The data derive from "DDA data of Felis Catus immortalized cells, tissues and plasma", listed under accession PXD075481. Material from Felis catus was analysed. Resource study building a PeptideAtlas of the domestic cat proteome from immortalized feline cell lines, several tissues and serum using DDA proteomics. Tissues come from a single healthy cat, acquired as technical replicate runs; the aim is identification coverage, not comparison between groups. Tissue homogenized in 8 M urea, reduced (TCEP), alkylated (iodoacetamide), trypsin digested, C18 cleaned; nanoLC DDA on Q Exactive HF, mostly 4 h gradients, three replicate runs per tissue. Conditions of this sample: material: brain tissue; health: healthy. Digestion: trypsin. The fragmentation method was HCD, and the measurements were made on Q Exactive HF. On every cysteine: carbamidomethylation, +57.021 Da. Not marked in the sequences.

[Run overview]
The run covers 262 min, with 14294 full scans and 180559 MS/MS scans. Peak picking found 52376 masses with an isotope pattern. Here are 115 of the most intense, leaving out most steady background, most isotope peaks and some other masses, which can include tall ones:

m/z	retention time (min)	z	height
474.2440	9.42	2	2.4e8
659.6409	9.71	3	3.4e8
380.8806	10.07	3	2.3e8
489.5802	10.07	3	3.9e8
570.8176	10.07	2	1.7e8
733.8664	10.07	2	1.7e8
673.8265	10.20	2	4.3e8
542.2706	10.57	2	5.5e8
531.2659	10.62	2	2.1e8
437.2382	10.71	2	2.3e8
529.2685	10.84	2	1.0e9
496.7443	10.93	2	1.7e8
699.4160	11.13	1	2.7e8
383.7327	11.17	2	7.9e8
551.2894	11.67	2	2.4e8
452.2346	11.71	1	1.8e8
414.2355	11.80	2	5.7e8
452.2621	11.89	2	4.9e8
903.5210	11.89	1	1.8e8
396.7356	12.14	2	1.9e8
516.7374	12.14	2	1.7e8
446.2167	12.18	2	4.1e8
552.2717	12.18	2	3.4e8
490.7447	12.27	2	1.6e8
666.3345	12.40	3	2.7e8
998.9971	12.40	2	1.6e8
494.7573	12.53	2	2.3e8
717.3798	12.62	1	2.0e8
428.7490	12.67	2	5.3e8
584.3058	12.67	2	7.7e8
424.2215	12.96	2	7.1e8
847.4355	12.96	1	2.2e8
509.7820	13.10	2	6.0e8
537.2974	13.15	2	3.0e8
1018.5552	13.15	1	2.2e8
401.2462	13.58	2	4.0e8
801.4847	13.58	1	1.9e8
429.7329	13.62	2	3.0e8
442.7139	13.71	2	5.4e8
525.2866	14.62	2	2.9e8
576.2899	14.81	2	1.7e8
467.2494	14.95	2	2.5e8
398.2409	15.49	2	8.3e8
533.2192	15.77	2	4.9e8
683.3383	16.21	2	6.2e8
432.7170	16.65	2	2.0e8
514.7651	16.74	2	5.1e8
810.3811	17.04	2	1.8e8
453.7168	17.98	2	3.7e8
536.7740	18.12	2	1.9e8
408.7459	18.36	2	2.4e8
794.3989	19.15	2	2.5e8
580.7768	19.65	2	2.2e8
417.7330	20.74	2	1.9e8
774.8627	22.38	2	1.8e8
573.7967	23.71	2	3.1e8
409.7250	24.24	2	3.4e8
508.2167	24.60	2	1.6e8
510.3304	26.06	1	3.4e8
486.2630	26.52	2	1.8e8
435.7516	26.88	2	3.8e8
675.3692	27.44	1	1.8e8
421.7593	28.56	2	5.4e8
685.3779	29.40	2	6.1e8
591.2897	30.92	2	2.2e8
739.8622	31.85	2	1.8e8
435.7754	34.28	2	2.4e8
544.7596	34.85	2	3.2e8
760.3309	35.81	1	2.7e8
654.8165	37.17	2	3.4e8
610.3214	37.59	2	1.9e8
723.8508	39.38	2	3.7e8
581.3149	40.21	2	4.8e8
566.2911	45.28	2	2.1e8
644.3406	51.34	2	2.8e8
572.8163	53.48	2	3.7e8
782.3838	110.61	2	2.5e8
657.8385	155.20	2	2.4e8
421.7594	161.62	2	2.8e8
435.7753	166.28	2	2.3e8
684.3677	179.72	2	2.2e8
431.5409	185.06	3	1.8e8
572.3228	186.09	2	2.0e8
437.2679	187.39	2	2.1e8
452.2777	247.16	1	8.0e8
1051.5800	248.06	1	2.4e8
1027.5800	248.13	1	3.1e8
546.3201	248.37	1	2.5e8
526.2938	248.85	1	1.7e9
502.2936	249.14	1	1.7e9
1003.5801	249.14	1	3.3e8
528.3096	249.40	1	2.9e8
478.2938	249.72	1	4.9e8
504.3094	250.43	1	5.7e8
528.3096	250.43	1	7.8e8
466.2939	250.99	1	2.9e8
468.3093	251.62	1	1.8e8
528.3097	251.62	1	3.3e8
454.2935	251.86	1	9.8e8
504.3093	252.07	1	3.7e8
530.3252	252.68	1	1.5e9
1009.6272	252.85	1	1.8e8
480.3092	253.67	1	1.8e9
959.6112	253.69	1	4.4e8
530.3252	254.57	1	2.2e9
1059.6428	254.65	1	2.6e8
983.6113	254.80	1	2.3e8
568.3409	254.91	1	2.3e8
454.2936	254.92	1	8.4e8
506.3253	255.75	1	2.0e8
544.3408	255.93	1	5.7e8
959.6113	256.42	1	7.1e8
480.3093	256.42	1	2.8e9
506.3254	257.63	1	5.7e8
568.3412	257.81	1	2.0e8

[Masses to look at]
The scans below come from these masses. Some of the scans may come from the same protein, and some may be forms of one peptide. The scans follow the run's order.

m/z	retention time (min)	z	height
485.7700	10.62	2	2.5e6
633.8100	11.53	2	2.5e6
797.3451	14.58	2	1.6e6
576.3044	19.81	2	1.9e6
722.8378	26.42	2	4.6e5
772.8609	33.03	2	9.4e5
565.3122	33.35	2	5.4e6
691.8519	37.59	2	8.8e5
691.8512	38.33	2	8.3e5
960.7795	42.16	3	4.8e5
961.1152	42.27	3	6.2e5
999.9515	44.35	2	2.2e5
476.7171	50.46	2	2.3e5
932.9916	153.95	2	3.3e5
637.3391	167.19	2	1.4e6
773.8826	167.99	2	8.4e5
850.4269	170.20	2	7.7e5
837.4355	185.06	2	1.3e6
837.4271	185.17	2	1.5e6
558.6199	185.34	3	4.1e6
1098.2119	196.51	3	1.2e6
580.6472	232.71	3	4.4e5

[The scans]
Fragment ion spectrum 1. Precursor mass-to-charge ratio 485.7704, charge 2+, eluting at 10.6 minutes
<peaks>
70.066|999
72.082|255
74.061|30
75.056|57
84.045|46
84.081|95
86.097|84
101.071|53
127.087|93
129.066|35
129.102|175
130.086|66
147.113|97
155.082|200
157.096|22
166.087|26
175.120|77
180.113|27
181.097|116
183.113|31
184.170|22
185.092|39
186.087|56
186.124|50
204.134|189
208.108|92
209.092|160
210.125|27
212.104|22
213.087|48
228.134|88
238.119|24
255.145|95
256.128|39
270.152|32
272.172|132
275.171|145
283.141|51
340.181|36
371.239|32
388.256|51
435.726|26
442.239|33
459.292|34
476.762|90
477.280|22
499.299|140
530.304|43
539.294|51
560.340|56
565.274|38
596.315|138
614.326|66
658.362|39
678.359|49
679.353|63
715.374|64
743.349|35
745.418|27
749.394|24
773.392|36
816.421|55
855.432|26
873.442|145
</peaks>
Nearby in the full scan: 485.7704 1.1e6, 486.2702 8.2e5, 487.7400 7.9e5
Candidate: QPGQTALAGK, 99%
Source protein: Microtubule-associated protein (MAP4, A0ABI8AQW4)
Assignments: y1+ (147.113); y2+ (204.134); y3+ (275.171); y4+ (388.256); y5+ (459.292); y6+ (560.340); y8+ (745.418); b3+ (283.141); y1-H2O+ (129.102); y1-NH3+ (130.086); y2-H2O+ (186.124); b2-H2O+ (208.108); b2-NH3+ (209.092); b6-H2O+ (565.274); b7-H2O+ (678.359); b8-H2O+ (749.394); a1+ (101.071); a3+ (255.145); parent-H2O++ (476.762); int. PG-CO (127.087); int. AG (129.066); int. PG (155.082); int. GQ (186.087); Imm-P (70.066); Imm-T (74.061); Imm-Q-NH3 (84.045); Imm-K-NH3 (84.081); Imm-L/I (86.097)

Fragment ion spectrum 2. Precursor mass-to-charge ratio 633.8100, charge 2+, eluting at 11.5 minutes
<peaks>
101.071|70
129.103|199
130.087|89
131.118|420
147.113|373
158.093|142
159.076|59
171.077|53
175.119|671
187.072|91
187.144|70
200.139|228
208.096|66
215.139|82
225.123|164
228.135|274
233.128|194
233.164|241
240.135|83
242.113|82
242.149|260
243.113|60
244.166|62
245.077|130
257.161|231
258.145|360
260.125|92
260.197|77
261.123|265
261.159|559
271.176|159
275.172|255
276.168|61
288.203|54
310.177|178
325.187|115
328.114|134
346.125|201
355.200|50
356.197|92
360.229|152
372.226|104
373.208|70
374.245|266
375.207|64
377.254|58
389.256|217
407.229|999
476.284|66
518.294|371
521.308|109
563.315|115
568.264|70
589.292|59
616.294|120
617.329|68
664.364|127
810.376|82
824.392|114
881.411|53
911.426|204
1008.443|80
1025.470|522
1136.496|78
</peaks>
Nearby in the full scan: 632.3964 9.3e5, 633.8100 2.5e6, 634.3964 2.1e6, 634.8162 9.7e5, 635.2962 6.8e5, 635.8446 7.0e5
Candidate: LQNSCTSSITR, 99%
Source protein: Transmembrane protein 120A (TMEM120A, A0ABI7WFB6)
Assignments: y1+ (175.119); y2+ (276.168); y3+ (389.256); y4+ (476.284); y5+ (563.315); y6+ (664.364); y7+ (824.392); y8+ (911.426); y9+ (1025.470); b2+ (242.149); b3+ (356.197); y1-NH3+ (158.093); y3-NH3+ (372.226); y9-NH3+ (1008.443); y10-NH3+ (1136.496); y10-H2O++ (568.264); b2-NH3+ (225.123); Imm-Q (101.071)

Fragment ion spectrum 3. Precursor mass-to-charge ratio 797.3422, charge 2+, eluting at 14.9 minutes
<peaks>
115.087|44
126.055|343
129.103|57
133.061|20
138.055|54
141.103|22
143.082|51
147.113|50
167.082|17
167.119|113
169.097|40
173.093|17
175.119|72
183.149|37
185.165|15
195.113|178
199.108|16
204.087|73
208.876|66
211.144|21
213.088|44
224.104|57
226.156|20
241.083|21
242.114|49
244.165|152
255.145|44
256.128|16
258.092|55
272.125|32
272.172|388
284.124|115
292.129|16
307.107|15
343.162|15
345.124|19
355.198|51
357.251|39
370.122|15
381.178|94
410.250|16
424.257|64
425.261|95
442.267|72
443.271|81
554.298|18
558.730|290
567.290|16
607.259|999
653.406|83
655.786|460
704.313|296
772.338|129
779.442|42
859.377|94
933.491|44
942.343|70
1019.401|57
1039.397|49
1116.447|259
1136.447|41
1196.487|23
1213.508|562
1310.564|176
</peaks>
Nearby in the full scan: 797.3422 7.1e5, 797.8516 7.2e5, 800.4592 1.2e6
Candidate: ADPPPPCSPCNEPR, 99%
Source protein: IgA constant region (A0A291NGR8)
Assignments: y1+ (175.119); y2+ (272.172); y6+ (772.338); y7+ (859.377); y8+ (1019.401); y9+ (1116.447); y9++ (558.730); y10+ (1213.508); y10++ (607.259); y11+ (1310.564); y11++ (655.786); y12++ (704.313); b3+ (284.124); b4+ (381.178); y2-NH3+ (255.145); y10-NH3+ (1196.487); a3+ (256.128); int. PP-CO (167.119); int. PP (195.113); int. DP (213.088); int. PC (258.092); int. PCS (345.124)

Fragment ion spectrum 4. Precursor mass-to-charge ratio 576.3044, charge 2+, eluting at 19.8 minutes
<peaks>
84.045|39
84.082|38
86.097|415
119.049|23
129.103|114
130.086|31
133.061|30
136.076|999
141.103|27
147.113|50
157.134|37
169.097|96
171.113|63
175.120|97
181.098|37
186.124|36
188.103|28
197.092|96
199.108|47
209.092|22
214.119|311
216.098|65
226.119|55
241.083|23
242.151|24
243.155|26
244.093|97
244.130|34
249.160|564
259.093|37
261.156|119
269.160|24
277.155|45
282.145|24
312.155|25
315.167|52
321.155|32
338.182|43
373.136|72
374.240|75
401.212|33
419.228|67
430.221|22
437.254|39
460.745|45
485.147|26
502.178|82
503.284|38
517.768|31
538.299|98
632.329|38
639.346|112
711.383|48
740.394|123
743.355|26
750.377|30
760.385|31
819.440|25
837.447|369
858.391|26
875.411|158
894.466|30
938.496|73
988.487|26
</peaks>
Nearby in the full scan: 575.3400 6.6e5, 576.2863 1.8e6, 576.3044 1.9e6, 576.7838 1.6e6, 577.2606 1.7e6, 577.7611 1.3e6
Candidate: VNTPTTTVYR, 99%
Source protein: threonine--tRNA ligase (TARS3, A0ABI7WEL2)
Assignments: y1+ (175.120); y2+ (338.182); y3+ (437.254); y4+ (538.299); y5+ (639.346); y6+ (740.394); y7+ (837.447); y7++ (419.228); y8+ (938.496); b2+ (214.119); b3+ (315.167); y2-NH3+ (321.155); y7-H2O+ (819.440); y8-H2O++ (460.745); y9-H2O++ (517.768); b2-NH3+ (197.092); a2+ (186.124); int. TP-CO (171.113); int. TP-H2O (181.098); int. NT-CO (188.103); int. TP (199.108); int. NT (216.098); Imm-Y (136.076)
Probable second peptide in the scan: YIDQEELNK (2+), giving y1+ (147.113); y2+ (261.156); b2+ (277.155); y3+ (374.240); y4+ (503.284); y5+ (632.329); y6+ (760.385); y7+ (875.411)

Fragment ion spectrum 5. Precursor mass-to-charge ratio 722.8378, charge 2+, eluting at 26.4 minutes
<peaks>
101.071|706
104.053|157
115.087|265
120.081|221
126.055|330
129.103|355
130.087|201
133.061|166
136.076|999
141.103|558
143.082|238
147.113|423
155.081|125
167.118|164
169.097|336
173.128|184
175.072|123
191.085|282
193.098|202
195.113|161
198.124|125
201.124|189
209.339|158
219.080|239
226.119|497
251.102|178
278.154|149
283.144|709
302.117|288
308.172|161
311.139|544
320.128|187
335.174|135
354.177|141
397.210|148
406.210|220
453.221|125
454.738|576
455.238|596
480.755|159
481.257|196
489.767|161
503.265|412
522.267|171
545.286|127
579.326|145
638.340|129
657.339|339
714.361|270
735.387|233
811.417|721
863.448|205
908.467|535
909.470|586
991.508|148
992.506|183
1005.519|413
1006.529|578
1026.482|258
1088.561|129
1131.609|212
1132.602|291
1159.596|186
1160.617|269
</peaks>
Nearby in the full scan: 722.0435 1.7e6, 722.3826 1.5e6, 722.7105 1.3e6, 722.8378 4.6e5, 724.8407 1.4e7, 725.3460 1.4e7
Candidate: SMTVAEEQTASYK, 90%
Source protein: Microtubule-associated protein (MAP4, A0ABI8AQW4)
Assignments: y1+ (147.113); y3+ (397.210); y9+ (1026.482); b2+ (219.080); b3+ (320.128); y1-H2O+ (129.103); y1-NH3+ (130.087); b3-H2O+ (302.117); a2+ (191.085); Imm-Q (101.071); Imm-M (104.053); Imm-Y (136.076)
Probable second peptide in the scan: APQQGRPPQAQPPPGPGPAGMK (3+), giving b2+ (169.097); y2+ (278.154); y3+ (335.174); y4+ (406.210); y5+ (503.265); b6+ (638.340); y7+ (657.339); y8+ (714.361); b7+ (735.387); y9+ (811.417); y10+ (908.467); y11+ (1005.519); b11+ (1159.596)

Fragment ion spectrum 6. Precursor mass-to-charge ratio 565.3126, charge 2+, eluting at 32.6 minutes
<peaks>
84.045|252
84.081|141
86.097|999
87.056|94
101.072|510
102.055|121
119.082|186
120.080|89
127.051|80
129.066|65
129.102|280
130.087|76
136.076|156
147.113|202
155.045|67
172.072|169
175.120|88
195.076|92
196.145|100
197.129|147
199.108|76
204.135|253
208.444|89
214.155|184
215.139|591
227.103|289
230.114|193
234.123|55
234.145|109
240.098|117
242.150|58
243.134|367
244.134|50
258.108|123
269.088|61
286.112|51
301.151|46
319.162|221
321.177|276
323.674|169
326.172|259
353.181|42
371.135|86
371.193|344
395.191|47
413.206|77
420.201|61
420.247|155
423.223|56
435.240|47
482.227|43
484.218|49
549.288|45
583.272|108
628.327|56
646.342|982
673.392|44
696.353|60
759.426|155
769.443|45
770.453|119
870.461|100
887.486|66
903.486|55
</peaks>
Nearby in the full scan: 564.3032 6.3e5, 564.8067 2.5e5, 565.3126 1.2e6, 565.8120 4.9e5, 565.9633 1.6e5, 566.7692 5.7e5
Candidate: LEQIPEVSSK, 99%
Source protein: Microtubule-associated protein (MAP4, A0ABI8AQW4)
Assignments: y1+ (147.113); y2+ (234.145); y3+ (321.177); y4+ (420.247); y5+ (549.288); y6+ (646.342); y6++ (323.674); y7+ (759.426); y8+ (887.486); b2+ (243.134); b3+ (371.193); y1-H2O+ (129.102); y1-NH3+ (130.087); y6-H2O+ (628.327); y8-NH3+ (870.461); y8-H2O++ (435.240); b3-H2O+ (353.181); a2+ (215.139); int. PE-CO (199.108); int. QI-CO (214.155); int. PE (227.103); int. EQ-CO (230.114); int. EQ-H2O (240.098); int. QI (242.150); int. EQ (258.108); int. PEV (326.172); int. PEVS (413.206); Imm-E-H2O (84.045); Imm-K-NH3 (84.081); Imm-L/I (86.097); Imm-Q (101.072); Imm-E (102.055)

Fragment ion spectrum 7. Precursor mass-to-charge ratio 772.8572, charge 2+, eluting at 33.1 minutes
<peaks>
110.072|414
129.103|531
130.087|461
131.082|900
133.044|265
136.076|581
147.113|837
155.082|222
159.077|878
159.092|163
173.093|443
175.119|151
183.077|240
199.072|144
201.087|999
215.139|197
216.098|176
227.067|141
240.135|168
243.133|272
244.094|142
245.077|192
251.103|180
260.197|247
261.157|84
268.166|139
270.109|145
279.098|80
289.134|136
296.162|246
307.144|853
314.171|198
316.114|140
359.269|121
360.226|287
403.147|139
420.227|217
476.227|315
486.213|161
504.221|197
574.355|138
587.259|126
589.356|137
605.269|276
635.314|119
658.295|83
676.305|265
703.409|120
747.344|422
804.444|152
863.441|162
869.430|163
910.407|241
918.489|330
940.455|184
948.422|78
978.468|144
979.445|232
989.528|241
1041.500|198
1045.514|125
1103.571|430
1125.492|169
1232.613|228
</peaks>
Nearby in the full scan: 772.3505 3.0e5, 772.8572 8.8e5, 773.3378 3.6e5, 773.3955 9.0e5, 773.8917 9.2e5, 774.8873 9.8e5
Candidate: (pyro)-QPASHTAAYSQLCK, 99%
Source protein: Microtubule-associated protein (MAP4, A0ABI8AQW4)
Assignments: y1+ (147.113); y2+ (307.144); y3+ (420.227); y5+ (635.314); y8+ (940.455); y9+ (1041.500); b5+ (504.221); b6+ (605.269); b7+ (676.305); b8+ (747.344); b9+ (910.407); b11+ (1125.492); y1-H2O+ (129.103); y1-NH3+ (130.087); y2-H2O+ (289.134); b5-H2O+ (486.213); b6-H2O+ (587.259); b7-H2O+ (658.295); a5+ (476.227); Imm-H (110.072); Imm-C(cam) (133.044); Imm-Y (136.076)
Probable second peptide in the scan: EALENANTNTEVLK (2+), giving b2+ (201.087); y2+ (260.197); b3+ (314.171); y5+ (589.356); y7+ (804.444); y8+ (918.489); y9+ (989.528); y10+ (1103.571); y11+ (1232.613)

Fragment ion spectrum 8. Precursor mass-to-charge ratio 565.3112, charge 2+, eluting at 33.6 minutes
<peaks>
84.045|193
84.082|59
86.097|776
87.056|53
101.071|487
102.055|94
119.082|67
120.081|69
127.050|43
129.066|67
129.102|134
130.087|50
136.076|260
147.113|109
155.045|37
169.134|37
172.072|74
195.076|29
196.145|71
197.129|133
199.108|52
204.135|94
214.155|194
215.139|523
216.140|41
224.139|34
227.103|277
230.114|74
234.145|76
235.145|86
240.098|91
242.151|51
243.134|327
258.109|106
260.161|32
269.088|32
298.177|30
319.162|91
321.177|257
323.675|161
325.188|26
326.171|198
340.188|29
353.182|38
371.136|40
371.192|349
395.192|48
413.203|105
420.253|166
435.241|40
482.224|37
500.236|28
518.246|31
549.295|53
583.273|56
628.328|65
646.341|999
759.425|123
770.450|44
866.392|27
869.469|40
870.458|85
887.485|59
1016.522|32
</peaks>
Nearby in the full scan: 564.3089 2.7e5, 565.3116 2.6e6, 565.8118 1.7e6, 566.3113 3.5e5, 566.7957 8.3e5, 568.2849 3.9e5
The same precursor as scan 6. The peaks in common include scan 6's b3+, y1+, y2+, y3+, y6+, y6++, y7+ and y8+.
Candidate: LEQIPEVSSK, 99%
Source protein: Microtubule-associated protein (MAP4, A0ABI8AQW4)
Assignments: y1+ (147.113); y2+ (234.145); y3+ (321.177); y6+ (646.341); y6++ (323.675); y7+ (759.425); y8+ (887.485); y9+ (1016.522); b2+ (243.134); b3+ (371.192); y1-H2O+ (129.102); y1-NH3+ (130.087); y6-H2O+ (628.328); y8-H2O+ (869.469); y8-NH3+ (870.458); y8-H2O++ (435.241); b3-H2O+ (353.182); a2+ (215.139); int. PE-CO (199.108); int. QI-CO (214.155); int. PE (227.103); int. EQ-CO (230.114); int. EQ-H2O (240.098); int. QI (242.151); int. EQ (258.109); int. PEV (326.171); int. IPE (340.188); int. PEVS (413.203); int. PEVSS (500.236); Imm-E-H2O (84.045); Imm-K-NH3 (84.082); Imm-L/I (86.097); Imm-Q (101.071); Imm-E (102.055); a2+ isotope (216.140)

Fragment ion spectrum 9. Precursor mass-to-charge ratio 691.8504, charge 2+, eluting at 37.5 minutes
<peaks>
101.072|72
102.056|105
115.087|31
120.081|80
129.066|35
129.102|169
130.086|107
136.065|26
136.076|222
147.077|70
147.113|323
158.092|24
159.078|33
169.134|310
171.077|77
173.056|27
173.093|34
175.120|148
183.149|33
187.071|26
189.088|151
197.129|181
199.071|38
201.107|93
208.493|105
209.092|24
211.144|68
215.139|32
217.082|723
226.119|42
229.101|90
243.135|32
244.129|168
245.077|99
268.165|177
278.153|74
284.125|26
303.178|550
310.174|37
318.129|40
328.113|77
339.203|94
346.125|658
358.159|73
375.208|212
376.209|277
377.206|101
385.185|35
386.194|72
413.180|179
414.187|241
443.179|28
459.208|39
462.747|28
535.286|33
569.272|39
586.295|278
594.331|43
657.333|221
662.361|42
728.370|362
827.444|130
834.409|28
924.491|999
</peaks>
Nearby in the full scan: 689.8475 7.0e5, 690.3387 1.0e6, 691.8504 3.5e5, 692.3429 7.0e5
Candidate: TDELPVAAPADGAR, 99%
Source protein: Clustered mitochondria protein homolog (CLUH, A0ABI8AHH4)
Assignments: y1+ (175.120); y3+ (303.178); y6+ (586.295); y7+ (657.333); y8+ (728.370); y9+ (827.444); y10+ (924.491); y10++ (462.747); b2+ (217.082); b3+ (346.125); b4+ (459.208); y1-NH3+ (158.092); y6-NH3+ (569.272); b2-H2O+ (199.071); b3-H2O+ (328.113); a2+ (189.088); a3+ (318.129); int. GA-CO (101.072); int. GA (129.066); int. AD-CO (159.078); int. PV-CO (169.134); int. DG (173.056); int. LP-CO (183.149); int. AD (187.071); int. PV (197.129); int. LP (211.144); int. EL-CO (215.139); int. EL (243.135); int. DE (245.077); int. PVA (268.165); int. PAD (284.125); int. PVAA (339.203); int. DEL (358.159); Imm-E (102.056)

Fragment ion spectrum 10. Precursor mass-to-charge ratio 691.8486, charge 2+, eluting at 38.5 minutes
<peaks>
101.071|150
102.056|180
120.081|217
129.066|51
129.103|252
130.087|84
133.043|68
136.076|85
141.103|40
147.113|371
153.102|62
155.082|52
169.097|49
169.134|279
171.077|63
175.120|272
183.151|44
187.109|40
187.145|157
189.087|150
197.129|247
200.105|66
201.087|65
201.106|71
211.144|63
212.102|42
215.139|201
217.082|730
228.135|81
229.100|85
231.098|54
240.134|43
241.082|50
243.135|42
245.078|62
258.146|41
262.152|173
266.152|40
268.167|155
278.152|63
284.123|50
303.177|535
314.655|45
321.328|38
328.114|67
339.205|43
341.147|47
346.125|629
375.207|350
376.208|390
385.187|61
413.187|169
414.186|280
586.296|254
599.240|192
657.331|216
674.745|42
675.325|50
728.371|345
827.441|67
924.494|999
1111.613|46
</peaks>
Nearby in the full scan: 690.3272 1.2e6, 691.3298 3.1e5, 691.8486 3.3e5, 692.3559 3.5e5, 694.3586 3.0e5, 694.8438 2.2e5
Same precursor as scan 9. The peaks in common include scan 9's b3+, y1+, y3+, y6+, y7+, y8+, y9+ and y10+.
Candidate: TDELPVAAPADGAR, 99%
Source protein: Clustered mitochondria protein homolog (CLUH, A0ABI8AHH4)
Assignments: y1+ (175.120); y3+ (303.177); y6+ (586.296); y7+ (657.331); y8+ (728.371); y9+ (827.441); y10+ (924.494); b2+ (217.082); b3+ (346.125); b3-H2O+ (328.114); a2+ (189.087); int. GA-CO (101.071); int. GA (129.066); int. AP-CO (141.103); int. AP (169.097); int. PV-CO (169.134); int. LP-CO (183.151); int. PV (197.129); int. LP (211.144); int. EL-CO (215.139); int. AAP (240.134); int. EL (243.135); int. DE (245.078); int. PVA (268.167); int. PAD (284.123); int. PVAA (339.205); int. PADG (341.147); Imm-E (102.056)

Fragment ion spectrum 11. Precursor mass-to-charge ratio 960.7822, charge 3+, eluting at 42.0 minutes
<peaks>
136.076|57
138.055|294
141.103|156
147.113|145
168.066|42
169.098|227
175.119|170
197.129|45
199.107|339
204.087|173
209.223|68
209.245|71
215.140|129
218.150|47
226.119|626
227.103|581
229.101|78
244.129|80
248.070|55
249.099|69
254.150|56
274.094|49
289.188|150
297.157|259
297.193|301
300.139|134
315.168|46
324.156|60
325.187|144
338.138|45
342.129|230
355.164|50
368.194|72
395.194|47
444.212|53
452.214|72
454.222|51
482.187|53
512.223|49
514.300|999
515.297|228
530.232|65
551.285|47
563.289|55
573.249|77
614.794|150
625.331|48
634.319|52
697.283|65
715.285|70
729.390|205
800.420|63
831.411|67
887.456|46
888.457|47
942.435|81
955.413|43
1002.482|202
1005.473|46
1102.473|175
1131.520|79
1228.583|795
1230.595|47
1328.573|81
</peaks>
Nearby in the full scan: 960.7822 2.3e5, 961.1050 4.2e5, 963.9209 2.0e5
Candidate: DKAEEPMATEPEPAGVPEDSASQPQAAK, 99%
Source protein: Clustered mitochondria protein homolog (CLUH, A0ABI8AHH4)
Assignments: y1+ (147.113); y2+ (218.150); y3+ (289.188); y5+ (514.300); y7+ (729.390); y8+ (800.420); y9+ (887.456); y10+ (1002.482); y11+ (1131.520); y12+ (1228.583); y12++ (614.794); b2+ (244.129); b3+ (315.168); b4+ (444.212); b5+ (573.249); b10+ (1102.473); b12+ (1328.573); y6-NH3+ (625.331); b2-H2O+ (226.119); b2-NH3+ (227.103); b3-H2O+ (297.157); b9-H2O+ (955.413); int. PA-CO (141.103); int. PA (169.098); int. VP (197.129); int. PM (229.101); int. GVP (254.150); int. PMA (300.139); int. PEP (324.156); int. PAGV (325.187); int. PED (342.129); int. EPAG (355.164); int. PQAA (368.194); int. PEPA (395.194); int. PEPAG (452.214); int. PMATE (530.232); int. PEPAGV (551.285); y9+ isotope (888.457)

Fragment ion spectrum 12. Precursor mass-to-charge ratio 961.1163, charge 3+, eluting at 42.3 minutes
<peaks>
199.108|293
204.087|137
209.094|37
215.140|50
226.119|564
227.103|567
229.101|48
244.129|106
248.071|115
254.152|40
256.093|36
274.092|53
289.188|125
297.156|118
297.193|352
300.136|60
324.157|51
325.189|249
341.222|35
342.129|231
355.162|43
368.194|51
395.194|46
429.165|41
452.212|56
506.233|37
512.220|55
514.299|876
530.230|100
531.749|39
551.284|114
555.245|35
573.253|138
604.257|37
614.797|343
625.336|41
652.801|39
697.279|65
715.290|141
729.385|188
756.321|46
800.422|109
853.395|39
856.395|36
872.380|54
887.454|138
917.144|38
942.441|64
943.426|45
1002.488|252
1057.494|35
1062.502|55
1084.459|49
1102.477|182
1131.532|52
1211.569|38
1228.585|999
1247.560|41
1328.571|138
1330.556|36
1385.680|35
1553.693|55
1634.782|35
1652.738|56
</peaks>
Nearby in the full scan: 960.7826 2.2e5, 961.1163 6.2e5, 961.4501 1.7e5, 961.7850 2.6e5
Candidate: DKAEEPMATEPEPAGVPEDSASQPQAAK at M+1, 99%
Source protein: Clustered mitochondria protein homolog (CLUH, A0ABI8AHH4)
Assignments: y3+ (289.188); y5+ (514.299); y7+ (729.385); y8+ (800.422); y9+ (887.454); y10+ (1002.488); y11+ (1131.532); y12+ (1228.585); y12++ (614.797); b2+ (244.129); b5+ (573.253); b8+ (872.380); b10+ (1102.477); b12+ (1328.571); b15+ (1553.693); b16+ (1652.738); y6-NH3+ (625.336); y12-NH3+ (1211.569); b2-H2O+ (226.119); b2-NH3+ (227.103); b3-H2O+ (297.156); b5-H2O+ (555.245); b10-H2O+ (1084.459); int. PM (229.101); int. GVP (254.152); int. PMA (300.136); int. PEP (324.157); int. PAGV (325.189); int. PED (342.129); int. EPAG (355.162); int. PQAA (368.194); int. PEPA (395.194); int. PEDS (429.165); int. PEPAG (452.212); int. PMATE (530.230); int. PEPAGV (551.284)

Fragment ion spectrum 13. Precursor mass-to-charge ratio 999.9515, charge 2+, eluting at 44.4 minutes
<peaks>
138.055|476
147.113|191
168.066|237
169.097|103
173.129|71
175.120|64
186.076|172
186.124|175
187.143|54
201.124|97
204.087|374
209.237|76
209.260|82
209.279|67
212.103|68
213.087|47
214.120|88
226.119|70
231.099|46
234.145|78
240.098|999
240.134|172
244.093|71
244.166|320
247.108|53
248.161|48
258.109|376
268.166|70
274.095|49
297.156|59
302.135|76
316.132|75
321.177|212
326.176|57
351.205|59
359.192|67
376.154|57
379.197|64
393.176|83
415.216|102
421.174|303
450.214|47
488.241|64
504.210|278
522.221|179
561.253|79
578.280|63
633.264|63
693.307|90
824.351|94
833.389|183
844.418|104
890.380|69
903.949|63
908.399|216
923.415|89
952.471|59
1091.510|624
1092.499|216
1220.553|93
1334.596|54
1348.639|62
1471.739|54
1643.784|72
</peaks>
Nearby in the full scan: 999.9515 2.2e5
Candidate: (ac)-SQYTEKEPAVMDQESSK, 99%
Source protein: RING-type domain-containing protein (PJA2, A0ABI7Y1G3)
Assignments: y1+ (147.113); y2+ (234.145); y3+ (321.177); y4+ (450.214); y5+ (578.280); y6+ (693.307); y7+ (824.351); y8+ (923.415); y10+ (1091.510); y11+ (1220.553); y12+ (1348.639); b2+ (258.109); b3+ (421.174); b4+ (522.221); b7+ (908.399); y5-NH3+ (561.253); b2-H2O+ (240.098); b4-H2O+ (504.210); b7-H2O+ (890.380); a3+ (393.176); int. PA (169.097); int. TE-H2O (213.087); int. TE (231.099); int. DQ (244.093); int. PAV (268.166); int. TEK (359.192)

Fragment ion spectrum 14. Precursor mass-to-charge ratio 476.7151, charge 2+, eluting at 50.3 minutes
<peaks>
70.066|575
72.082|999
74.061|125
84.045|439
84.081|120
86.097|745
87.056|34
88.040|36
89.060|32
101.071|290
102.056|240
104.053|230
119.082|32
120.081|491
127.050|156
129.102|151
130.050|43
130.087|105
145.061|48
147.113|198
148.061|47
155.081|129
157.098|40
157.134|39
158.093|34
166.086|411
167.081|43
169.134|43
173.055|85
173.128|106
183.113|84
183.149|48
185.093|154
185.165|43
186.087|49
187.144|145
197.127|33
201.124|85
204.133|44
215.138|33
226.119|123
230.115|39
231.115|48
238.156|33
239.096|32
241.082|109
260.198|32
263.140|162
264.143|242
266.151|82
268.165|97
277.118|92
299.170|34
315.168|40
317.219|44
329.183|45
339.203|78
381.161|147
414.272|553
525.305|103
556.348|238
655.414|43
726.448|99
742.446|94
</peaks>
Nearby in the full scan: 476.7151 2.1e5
Candidate: not identified

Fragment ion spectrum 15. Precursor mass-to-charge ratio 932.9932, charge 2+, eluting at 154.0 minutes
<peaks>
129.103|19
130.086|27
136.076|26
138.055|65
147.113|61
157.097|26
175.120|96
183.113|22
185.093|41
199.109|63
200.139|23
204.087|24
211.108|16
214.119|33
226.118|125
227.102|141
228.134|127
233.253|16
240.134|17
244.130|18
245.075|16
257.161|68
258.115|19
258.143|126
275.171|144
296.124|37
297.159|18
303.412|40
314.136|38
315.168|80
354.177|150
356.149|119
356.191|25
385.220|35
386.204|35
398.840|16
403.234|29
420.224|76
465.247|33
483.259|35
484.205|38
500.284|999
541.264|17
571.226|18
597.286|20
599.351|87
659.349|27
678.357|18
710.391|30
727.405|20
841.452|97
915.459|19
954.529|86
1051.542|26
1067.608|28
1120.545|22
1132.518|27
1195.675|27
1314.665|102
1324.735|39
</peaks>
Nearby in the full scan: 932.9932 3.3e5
Candidate: LNSPEEGALLNQVPQQK, 99%
Source protein: Microtubule-associated protein (MAP4, A0ABI8AQW4)
Assignments: y1+ (147.113); y2+ (275.171); y3+ (403.234); y4+ (500.284); y5+ (599.351); y6+ (727.405); y7+ (841.452); y8+ (954.529); y9+ (1067.608); y11+ (1195.675); y12+ (1324.735); b2+ (228.134); b3+ (315.168); b5+ (541.264); y1-H2O+ (129.103); y1-NH3+ (130.086); y2-H2O+ (257.161); y2-NH3+ (258.143); y3-H2O+ (385.220); y3-NH3+ (386.204); y4-NH3+ (483.259); y6-NH3+ (710.391); b2-NH3+ (211.108); b3-H2O+ (297.159); b11-H2O+ (1120.545); a2+ (200.139); int. SP-CO (157.097); int. SP (185.093); int. PE-CO (199.109); int. PQ (226.118); int. PE (227.102); int. SPE-H2O (296.124); int. SPE (314.136); int. PQQ (354.177); int. LNQ (356.191); int. PEEGA (484.205); int. PEEGAL (597.286)

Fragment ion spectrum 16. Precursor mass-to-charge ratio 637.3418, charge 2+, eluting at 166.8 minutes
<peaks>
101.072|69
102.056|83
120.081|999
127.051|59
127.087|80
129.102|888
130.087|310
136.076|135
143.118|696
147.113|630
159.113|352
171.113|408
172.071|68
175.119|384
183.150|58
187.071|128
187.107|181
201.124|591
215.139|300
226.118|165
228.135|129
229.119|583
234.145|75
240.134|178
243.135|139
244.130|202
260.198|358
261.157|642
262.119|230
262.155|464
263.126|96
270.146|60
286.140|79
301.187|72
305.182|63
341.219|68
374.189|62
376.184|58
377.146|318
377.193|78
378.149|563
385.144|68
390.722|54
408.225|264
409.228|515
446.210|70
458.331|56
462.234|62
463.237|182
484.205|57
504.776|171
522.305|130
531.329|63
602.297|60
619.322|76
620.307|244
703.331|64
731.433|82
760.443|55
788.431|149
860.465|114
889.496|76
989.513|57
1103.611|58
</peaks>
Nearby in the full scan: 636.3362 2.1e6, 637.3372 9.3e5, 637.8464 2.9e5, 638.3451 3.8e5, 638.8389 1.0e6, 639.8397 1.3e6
Candidate: SVEGLQEGSVLR, 40%
Source protein: Clustered mitochondria protein homolog (CLUH, A0ABI8AHH4), if the peptide is right
Assignments: y1+ (175.119); y5+ (531.329); y7+ (788.431); b2+ (187.107); a2+ (159.113); Imm-Q (101.072); Imm-E (102.056)

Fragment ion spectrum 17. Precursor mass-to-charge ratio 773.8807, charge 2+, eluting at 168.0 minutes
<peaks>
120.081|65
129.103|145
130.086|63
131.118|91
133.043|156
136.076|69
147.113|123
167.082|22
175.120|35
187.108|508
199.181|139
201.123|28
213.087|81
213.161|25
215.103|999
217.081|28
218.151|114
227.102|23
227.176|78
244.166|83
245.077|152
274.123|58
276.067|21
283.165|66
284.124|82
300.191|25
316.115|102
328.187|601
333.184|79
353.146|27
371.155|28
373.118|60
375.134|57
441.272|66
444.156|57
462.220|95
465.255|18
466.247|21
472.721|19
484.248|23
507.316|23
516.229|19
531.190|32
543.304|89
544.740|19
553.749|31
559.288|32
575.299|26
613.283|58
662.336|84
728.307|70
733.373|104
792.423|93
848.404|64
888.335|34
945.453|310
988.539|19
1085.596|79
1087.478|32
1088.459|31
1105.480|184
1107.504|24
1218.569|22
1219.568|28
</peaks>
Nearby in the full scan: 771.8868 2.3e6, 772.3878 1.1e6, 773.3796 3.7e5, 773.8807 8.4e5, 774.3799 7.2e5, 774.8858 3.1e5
Candidate: DVLICPDASLEDAK at M+1, 99%
Source protein: DJ-1/PfpI domain-containing protein (PARK7, A0ABI7ZWL6)
Assignments: y1+ (147.113); y2+ (218.151); y4+ (462.220); y5+ (575.299); y6+ (662.336); y7+ (733.373); y8+ (848.404); y9+ (945.453); y10+ (1105.480); y11+ (1218.569); b2+ (215.103); b3+ (328.187); b4+ (441.272); y1-H2O+ (129.103); y1-NH3+ (130.086); y2-NH3+ (201.123); y10-H2O+ (1087.478); y10-NH3+ (1088.459); a2+ (187.108); a3+ (300.191); int. LI-CO (199.181); int. PD (213.087); int. VL (213.161); int. ED-CO (217.081); int. LI (227.176); int. ED (245.077); int. IC (274.123); int. PDA (284.124); int. EDA (316.115); int. PDAS (371.155); int. CPD (373.118); int. CPDA (444.156); int. PDASLE (613.283); Imm-C(cam) (133.043); y11+ isotope (1219.568)

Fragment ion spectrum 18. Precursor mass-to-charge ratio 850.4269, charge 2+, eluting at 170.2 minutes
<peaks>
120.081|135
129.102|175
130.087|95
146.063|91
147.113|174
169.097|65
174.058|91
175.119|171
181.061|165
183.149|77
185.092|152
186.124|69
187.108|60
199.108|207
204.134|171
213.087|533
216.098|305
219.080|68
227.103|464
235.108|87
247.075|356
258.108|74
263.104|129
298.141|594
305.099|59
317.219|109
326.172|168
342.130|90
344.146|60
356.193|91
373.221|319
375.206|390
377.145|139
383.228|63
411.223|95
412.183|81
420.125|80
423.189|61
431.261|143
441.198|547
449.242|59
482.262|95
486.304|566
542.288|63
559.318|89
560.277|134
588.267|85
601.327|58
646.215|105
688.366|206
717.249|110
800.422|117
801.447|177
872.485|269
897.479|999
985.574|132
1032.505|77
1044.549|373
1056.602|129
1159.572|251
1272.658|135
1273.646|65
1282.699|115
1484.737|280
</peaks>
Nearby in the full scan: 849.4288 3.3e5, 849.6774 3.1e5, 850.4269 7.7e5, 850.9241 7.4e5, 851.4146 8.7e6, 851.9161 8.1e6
Candidate: SQPDLDFPGAADIPTR, 99%
Source protein: Microtubule-associated protein (MAP4, A0ABI8AQW4)
Assignments: y1+ (175.119); y3+ (373.221); y4+ (486.304); y5+ (601.327); y8+ (800.422); y9+ (897.479); y9++ (449.242); y10+ (1044.549); y11+ (1159.572); y12+ (1272.658); y14+ (1484.737); b2+ (216.098); y3-NH3+ (356.193); int. AAD (258.108); int. PDL (326.172); int. DLD (344.146); int. PGAAD (412.183); int. PDLD (441.198); int. PDLDF (588.267); Imm-F (120.081)

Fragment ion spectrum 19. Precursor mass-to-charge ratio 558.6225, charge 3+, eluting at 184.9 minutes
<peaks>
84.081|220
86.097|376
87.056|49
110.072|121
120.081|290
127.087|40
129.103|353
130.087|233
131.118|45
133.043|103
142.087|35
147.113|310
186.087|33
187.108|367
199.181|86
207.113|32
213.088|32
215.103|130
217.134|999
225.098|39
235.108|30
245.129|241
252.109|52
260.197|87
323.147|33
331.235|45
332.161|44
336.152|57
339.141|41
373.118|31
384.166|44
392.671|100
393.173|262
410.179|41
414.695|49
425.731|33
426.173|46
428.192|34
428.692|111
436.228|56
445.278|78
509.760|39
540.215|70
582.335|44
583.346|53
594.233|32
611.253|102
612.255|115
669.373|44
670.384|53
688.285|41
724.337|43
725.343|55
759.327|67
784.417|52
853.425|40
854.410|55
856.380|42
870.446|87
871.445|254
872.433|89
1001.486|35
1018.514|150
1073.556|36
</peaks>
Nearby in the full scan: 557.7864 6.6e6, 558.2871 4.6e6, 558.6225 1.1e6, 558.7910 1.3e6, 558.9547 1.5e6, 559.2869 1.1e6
Candidate: DVLICPDASLEDAKK, 60% or ENHTRM(ox)ADLSELLK at M+1, 5%
More than one peptide fits the precursor and some of the fragments.
Source protein: DJ-1/PfpI domain-containing protein (PARK7, A0ABI7ZWL6), if the peptide is right
Assignments, taking the likeliest candidate: y1+ (147.113); y10+ (1073.556); b2+ (215.103); y1-H2O+ (129.103); y1-NH3+ (130.087); a2+ (187.108); int. CPD (373.118); Imm-K-NH3 (84.081); Imm-L/I (86.097); Imm-C(cam) (133.043)
Probable second peptide in the scan: PFSNSHNALK (2+), giving b2+ (245.129); y2+ (260.197); y3+ (331.235); b3+ (332.161); y4+ (445.278); y5+ (582.335); y6+ (669.373); y8+ (870.446)

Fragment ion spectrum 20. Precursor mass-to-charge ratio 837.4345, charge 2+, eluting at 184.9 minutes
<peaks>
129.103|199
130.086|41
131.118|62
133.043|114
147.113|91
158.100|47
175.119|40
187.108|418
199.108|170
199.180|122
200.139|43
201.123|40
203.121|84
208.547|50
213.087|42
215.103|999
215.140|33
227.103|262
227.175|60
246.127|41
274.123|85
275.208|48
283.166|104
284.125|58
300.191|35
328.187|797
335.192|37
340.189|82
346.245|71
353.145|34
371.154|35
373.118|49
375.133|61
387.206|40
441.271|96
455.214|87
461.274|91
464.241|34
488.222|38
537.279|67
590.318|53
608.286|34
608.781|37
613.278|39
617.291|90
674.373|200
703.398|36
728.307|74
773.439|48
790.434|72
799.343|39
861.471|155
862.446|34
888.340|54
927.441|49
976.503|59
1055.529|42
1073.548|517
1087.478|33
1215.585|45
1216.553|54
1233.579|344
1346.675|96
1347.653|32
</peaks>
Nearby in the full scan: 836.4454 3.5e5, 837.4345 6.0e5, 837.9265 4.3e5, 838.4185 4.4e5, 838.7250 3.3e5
Candidate: DVLICPDASLEDAKK, 99%
Source protein: DJ-1/PfpI domain-containing protein (PARK7, A0ABI7ZWL6)
Assignments: y1+ (147.113); y2+ (275.208); y3+ (346.245); y4+ (461.274); y5+ (590.318); y6+ (703.398); y7+ (790.434); y8+ (861.471); y9+ (976.503); y10+ (1073.548); y10++ (537.279); y11+ (1233.579); y11++ (617.291); y12+ (1346.675); b2+ (215.103); b3+ (328.187); b4+ (441.271); y1-H2O+ (129.103); y1-NH3+ (130.086); y7-NH3++ (387.206); y10-H2O+ (1055.529); y11-NH3+ (1216.553); y11-H2O++ (608.286); y11-NH3++ (608.781); a2+ (187.108); a3+ (300.191); int. LI-CO (199.180); int. AK (200.139); int. SL (201.123); int. PD (213.087); int. LI (227.175); int. IC-CO (246.127); int. IC (274.123); int. PDA (284.125); int. PDAS (371.154); int. CPD (373.118); Imm-C(cam) (133.043)

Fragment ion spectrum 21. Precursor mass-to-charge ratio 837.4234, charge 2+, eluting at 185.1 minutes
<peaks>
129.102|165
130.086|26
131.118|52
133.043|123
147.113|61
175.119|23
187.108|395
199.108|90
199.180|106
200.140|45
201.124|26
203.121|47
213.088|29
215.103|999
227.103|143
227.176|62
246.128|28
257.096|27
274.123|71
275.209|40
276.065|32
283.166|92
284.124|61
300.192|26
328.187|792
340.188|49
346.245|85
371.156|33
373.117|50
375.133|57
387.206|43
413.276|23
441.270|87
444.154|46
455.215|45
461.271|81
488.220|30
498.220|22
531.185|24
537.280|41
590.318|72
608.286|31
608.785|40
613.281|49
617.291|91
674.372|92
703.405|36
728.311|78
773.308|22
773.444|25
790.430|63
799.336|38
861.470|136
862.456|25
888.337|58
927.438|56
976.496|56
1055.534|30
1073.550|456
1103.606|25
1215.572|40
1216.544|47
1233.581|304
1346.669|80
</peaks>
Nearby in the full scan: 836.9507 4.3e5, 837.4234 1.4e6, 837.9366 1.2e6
Same precursor as scan 20 and at about the same time. Recurring here: scan 20's y7+, y8+, y9+, y10+, y10++, y11+, y11++ and y12+.
Candidate: DVLICPDASLEDAKK, 99%
Source protein: DJ-1/PfpI domain-containing protein (PARK7, A0ABI7ZWL6)
Assignments: y1+ (147.113); y2+ (275.209); y3+ (346.245); y4+ (461.271); y5+ (590.318); y6+ (703.405); y7+ (790.430); y8+ (861.470); y9+ (976.496); y10+ (1073.550); y10++ (537.280); y11+ (1233.581); y11++ (617.291); y12+ (1346.669); b2+ (215.103); b3+ (328.187); b4+ (441.270); y1-H2O+ (129.102); y1-NH3+ (130.086); y7-NH3++ (387.206); y10-H2O+ (1055.534); y11-H2O+ (1215.572); y11-NH3+ (1216.544); y11-H2O++ (608.286); y11-NH3++ (608.785); a2+ (187.108); a3+ (300.192); a4+ (413.276); int. LI-CO (199.180); int. AK (200.140); int. SL (201.124); int. PD (213.088); int. LI (227.176); int. IC-CO (246.128); int. IC (274.123); int. PDA (284.124); int. PDAS (371.156); int. CPD (373.117); int. CPDA (444.154); int. PDASLE (613.281); Imm-C(cam) (133.043)

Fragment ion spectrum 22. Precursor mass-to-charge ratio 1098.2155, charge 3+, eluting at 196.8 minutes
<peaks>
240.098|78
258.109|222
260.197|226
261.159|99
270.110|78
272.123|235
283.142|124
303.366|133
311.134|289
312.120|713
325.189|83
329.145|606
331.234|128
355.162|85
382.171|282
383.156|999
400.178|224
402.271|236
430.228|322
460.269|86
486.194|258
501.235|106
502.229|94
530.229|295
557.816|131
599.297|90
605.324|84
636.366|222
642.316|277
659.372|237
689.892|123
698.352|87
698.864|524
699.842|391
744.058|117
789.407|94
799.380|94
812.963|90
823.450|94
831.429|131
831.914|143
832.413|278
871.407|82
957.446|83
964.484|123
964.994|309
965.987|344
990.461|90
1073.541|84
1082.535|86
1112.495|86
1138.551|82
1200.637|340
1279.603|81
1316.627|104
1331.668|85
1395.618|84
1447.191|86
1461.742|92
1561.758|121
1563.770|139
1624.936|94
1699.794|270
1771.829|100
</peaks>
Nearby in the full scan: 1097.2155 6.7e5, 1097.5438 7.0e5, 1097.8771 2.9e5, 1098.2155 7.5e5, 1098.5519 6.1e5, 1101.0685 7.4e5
Candidate: unassigned

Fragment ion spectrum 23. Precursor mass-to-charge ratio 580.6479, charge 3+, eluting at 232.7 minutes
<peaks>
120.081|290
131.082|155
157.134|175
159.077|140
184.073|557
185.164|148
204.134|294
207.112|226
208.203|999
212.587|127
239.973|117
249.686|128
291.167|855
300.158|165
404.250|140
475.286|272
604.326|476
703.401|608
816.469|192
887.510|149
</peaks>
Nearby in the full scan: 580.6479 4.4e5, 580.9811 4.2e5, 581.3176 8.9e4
Candidate: GTSFEFALAIVEALSGK, 99%
Source protein: DJ-1/PfpI domain-containing protein (PARK7, A0ABI7ZWL6)
Assignments: y2+ (204.134); y3+ (291.167); y4+ (404.250); y5+ (475.286); y6+ (604.326); y7+ (703.401); y8+ (816.469); y9+ (887.510); b2+ (159.077); a2+ (131.082); int. VEA (300.158); Imm-F (120.081)

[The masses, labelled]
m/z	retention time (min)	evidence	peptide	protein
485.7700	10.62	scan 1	QPGQTALAGK	MAP4
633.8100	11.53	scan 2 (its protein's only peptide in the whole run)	LQNSCTSSITR	TMEM120A (rests on one peptide)
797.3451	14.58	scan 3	ADPPPPCSPCNEPR	IgA constant region (A0A291NGR8)
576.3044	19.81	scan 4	VNTPTTTVYR	TARS3
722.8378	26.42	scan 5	SMTVAEEQTASYK	MAP4
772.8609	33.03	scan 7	(pyro)-QPASHTAAYSQLCK	MAP4
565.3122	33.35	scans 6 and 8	LEQIPEVSSK	MAP4
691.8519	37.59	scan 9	TDELPVAAPADGAR	CLUH
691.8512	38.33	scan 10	TDELPVAAPADGAR	CLUH
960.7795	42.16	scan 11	DKAEEPMATEPEPAGVPEDSASQPQAAK	CLUH
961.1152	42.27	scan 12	DKAEEPMATEPEPAGVPEDSASQPQAAK at M+1	CLUH
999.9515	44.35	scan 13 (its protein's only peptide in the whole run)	(ac)-SQYTEKEPAVMDQESSK	PJA2 (rests on one peptide)
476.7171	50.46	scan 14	not assigned	-
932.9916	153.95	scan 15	LNSPEEGALLNQVPQQK	MAP4
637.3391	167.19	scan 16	SVEGLQEGSVLR (only a guess)	CLUH, if the peptide is right
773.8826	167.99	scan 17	DVLICPDASLEDAK at M+1	PARK7
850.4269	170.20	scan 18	SQPDLDFPGAADIPTR	MAP4
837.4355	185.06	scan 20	DVLICPDASLEDAKK	PARK7
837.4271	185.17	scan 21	DVLICPDASLEDAKK	PARK7
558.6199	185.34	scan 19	DVLICPDASLEDAKK (uncertain)	PARK7, if the peptide is right
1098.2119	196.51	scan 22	not assigned	-
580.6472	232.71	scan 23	GTSFEFALAIVEALSGK	PARK7

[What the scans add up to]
- Scans 1, 5, 6, 7, 8, 15 and 18: 6 peptides of Microtubule-associated protein (MAP4, A0ABI8AQW4). These scans cover residues 7-20, 159-174, 275-291, 353-365, 422-431 and 456-465 of its 973 residues.
- Scans 9, 10, 11 and 12: 2 peptides of Clustered mitochondria protein homolog (CLUH, A0ABI8AHH4). These scans cover residues 5-18 and 1313-1340 of its 1349 residues. Scan 16 may belong here too.
- Scans 17, 20, 21 and 23: 3 peptides of DJ-1/PfpI domain-containing protein (PARK7, A0ABI7ZWL6). These scans cover residues 49-63 and 139-155 of its 169 residues. Scan 19 may belong here too.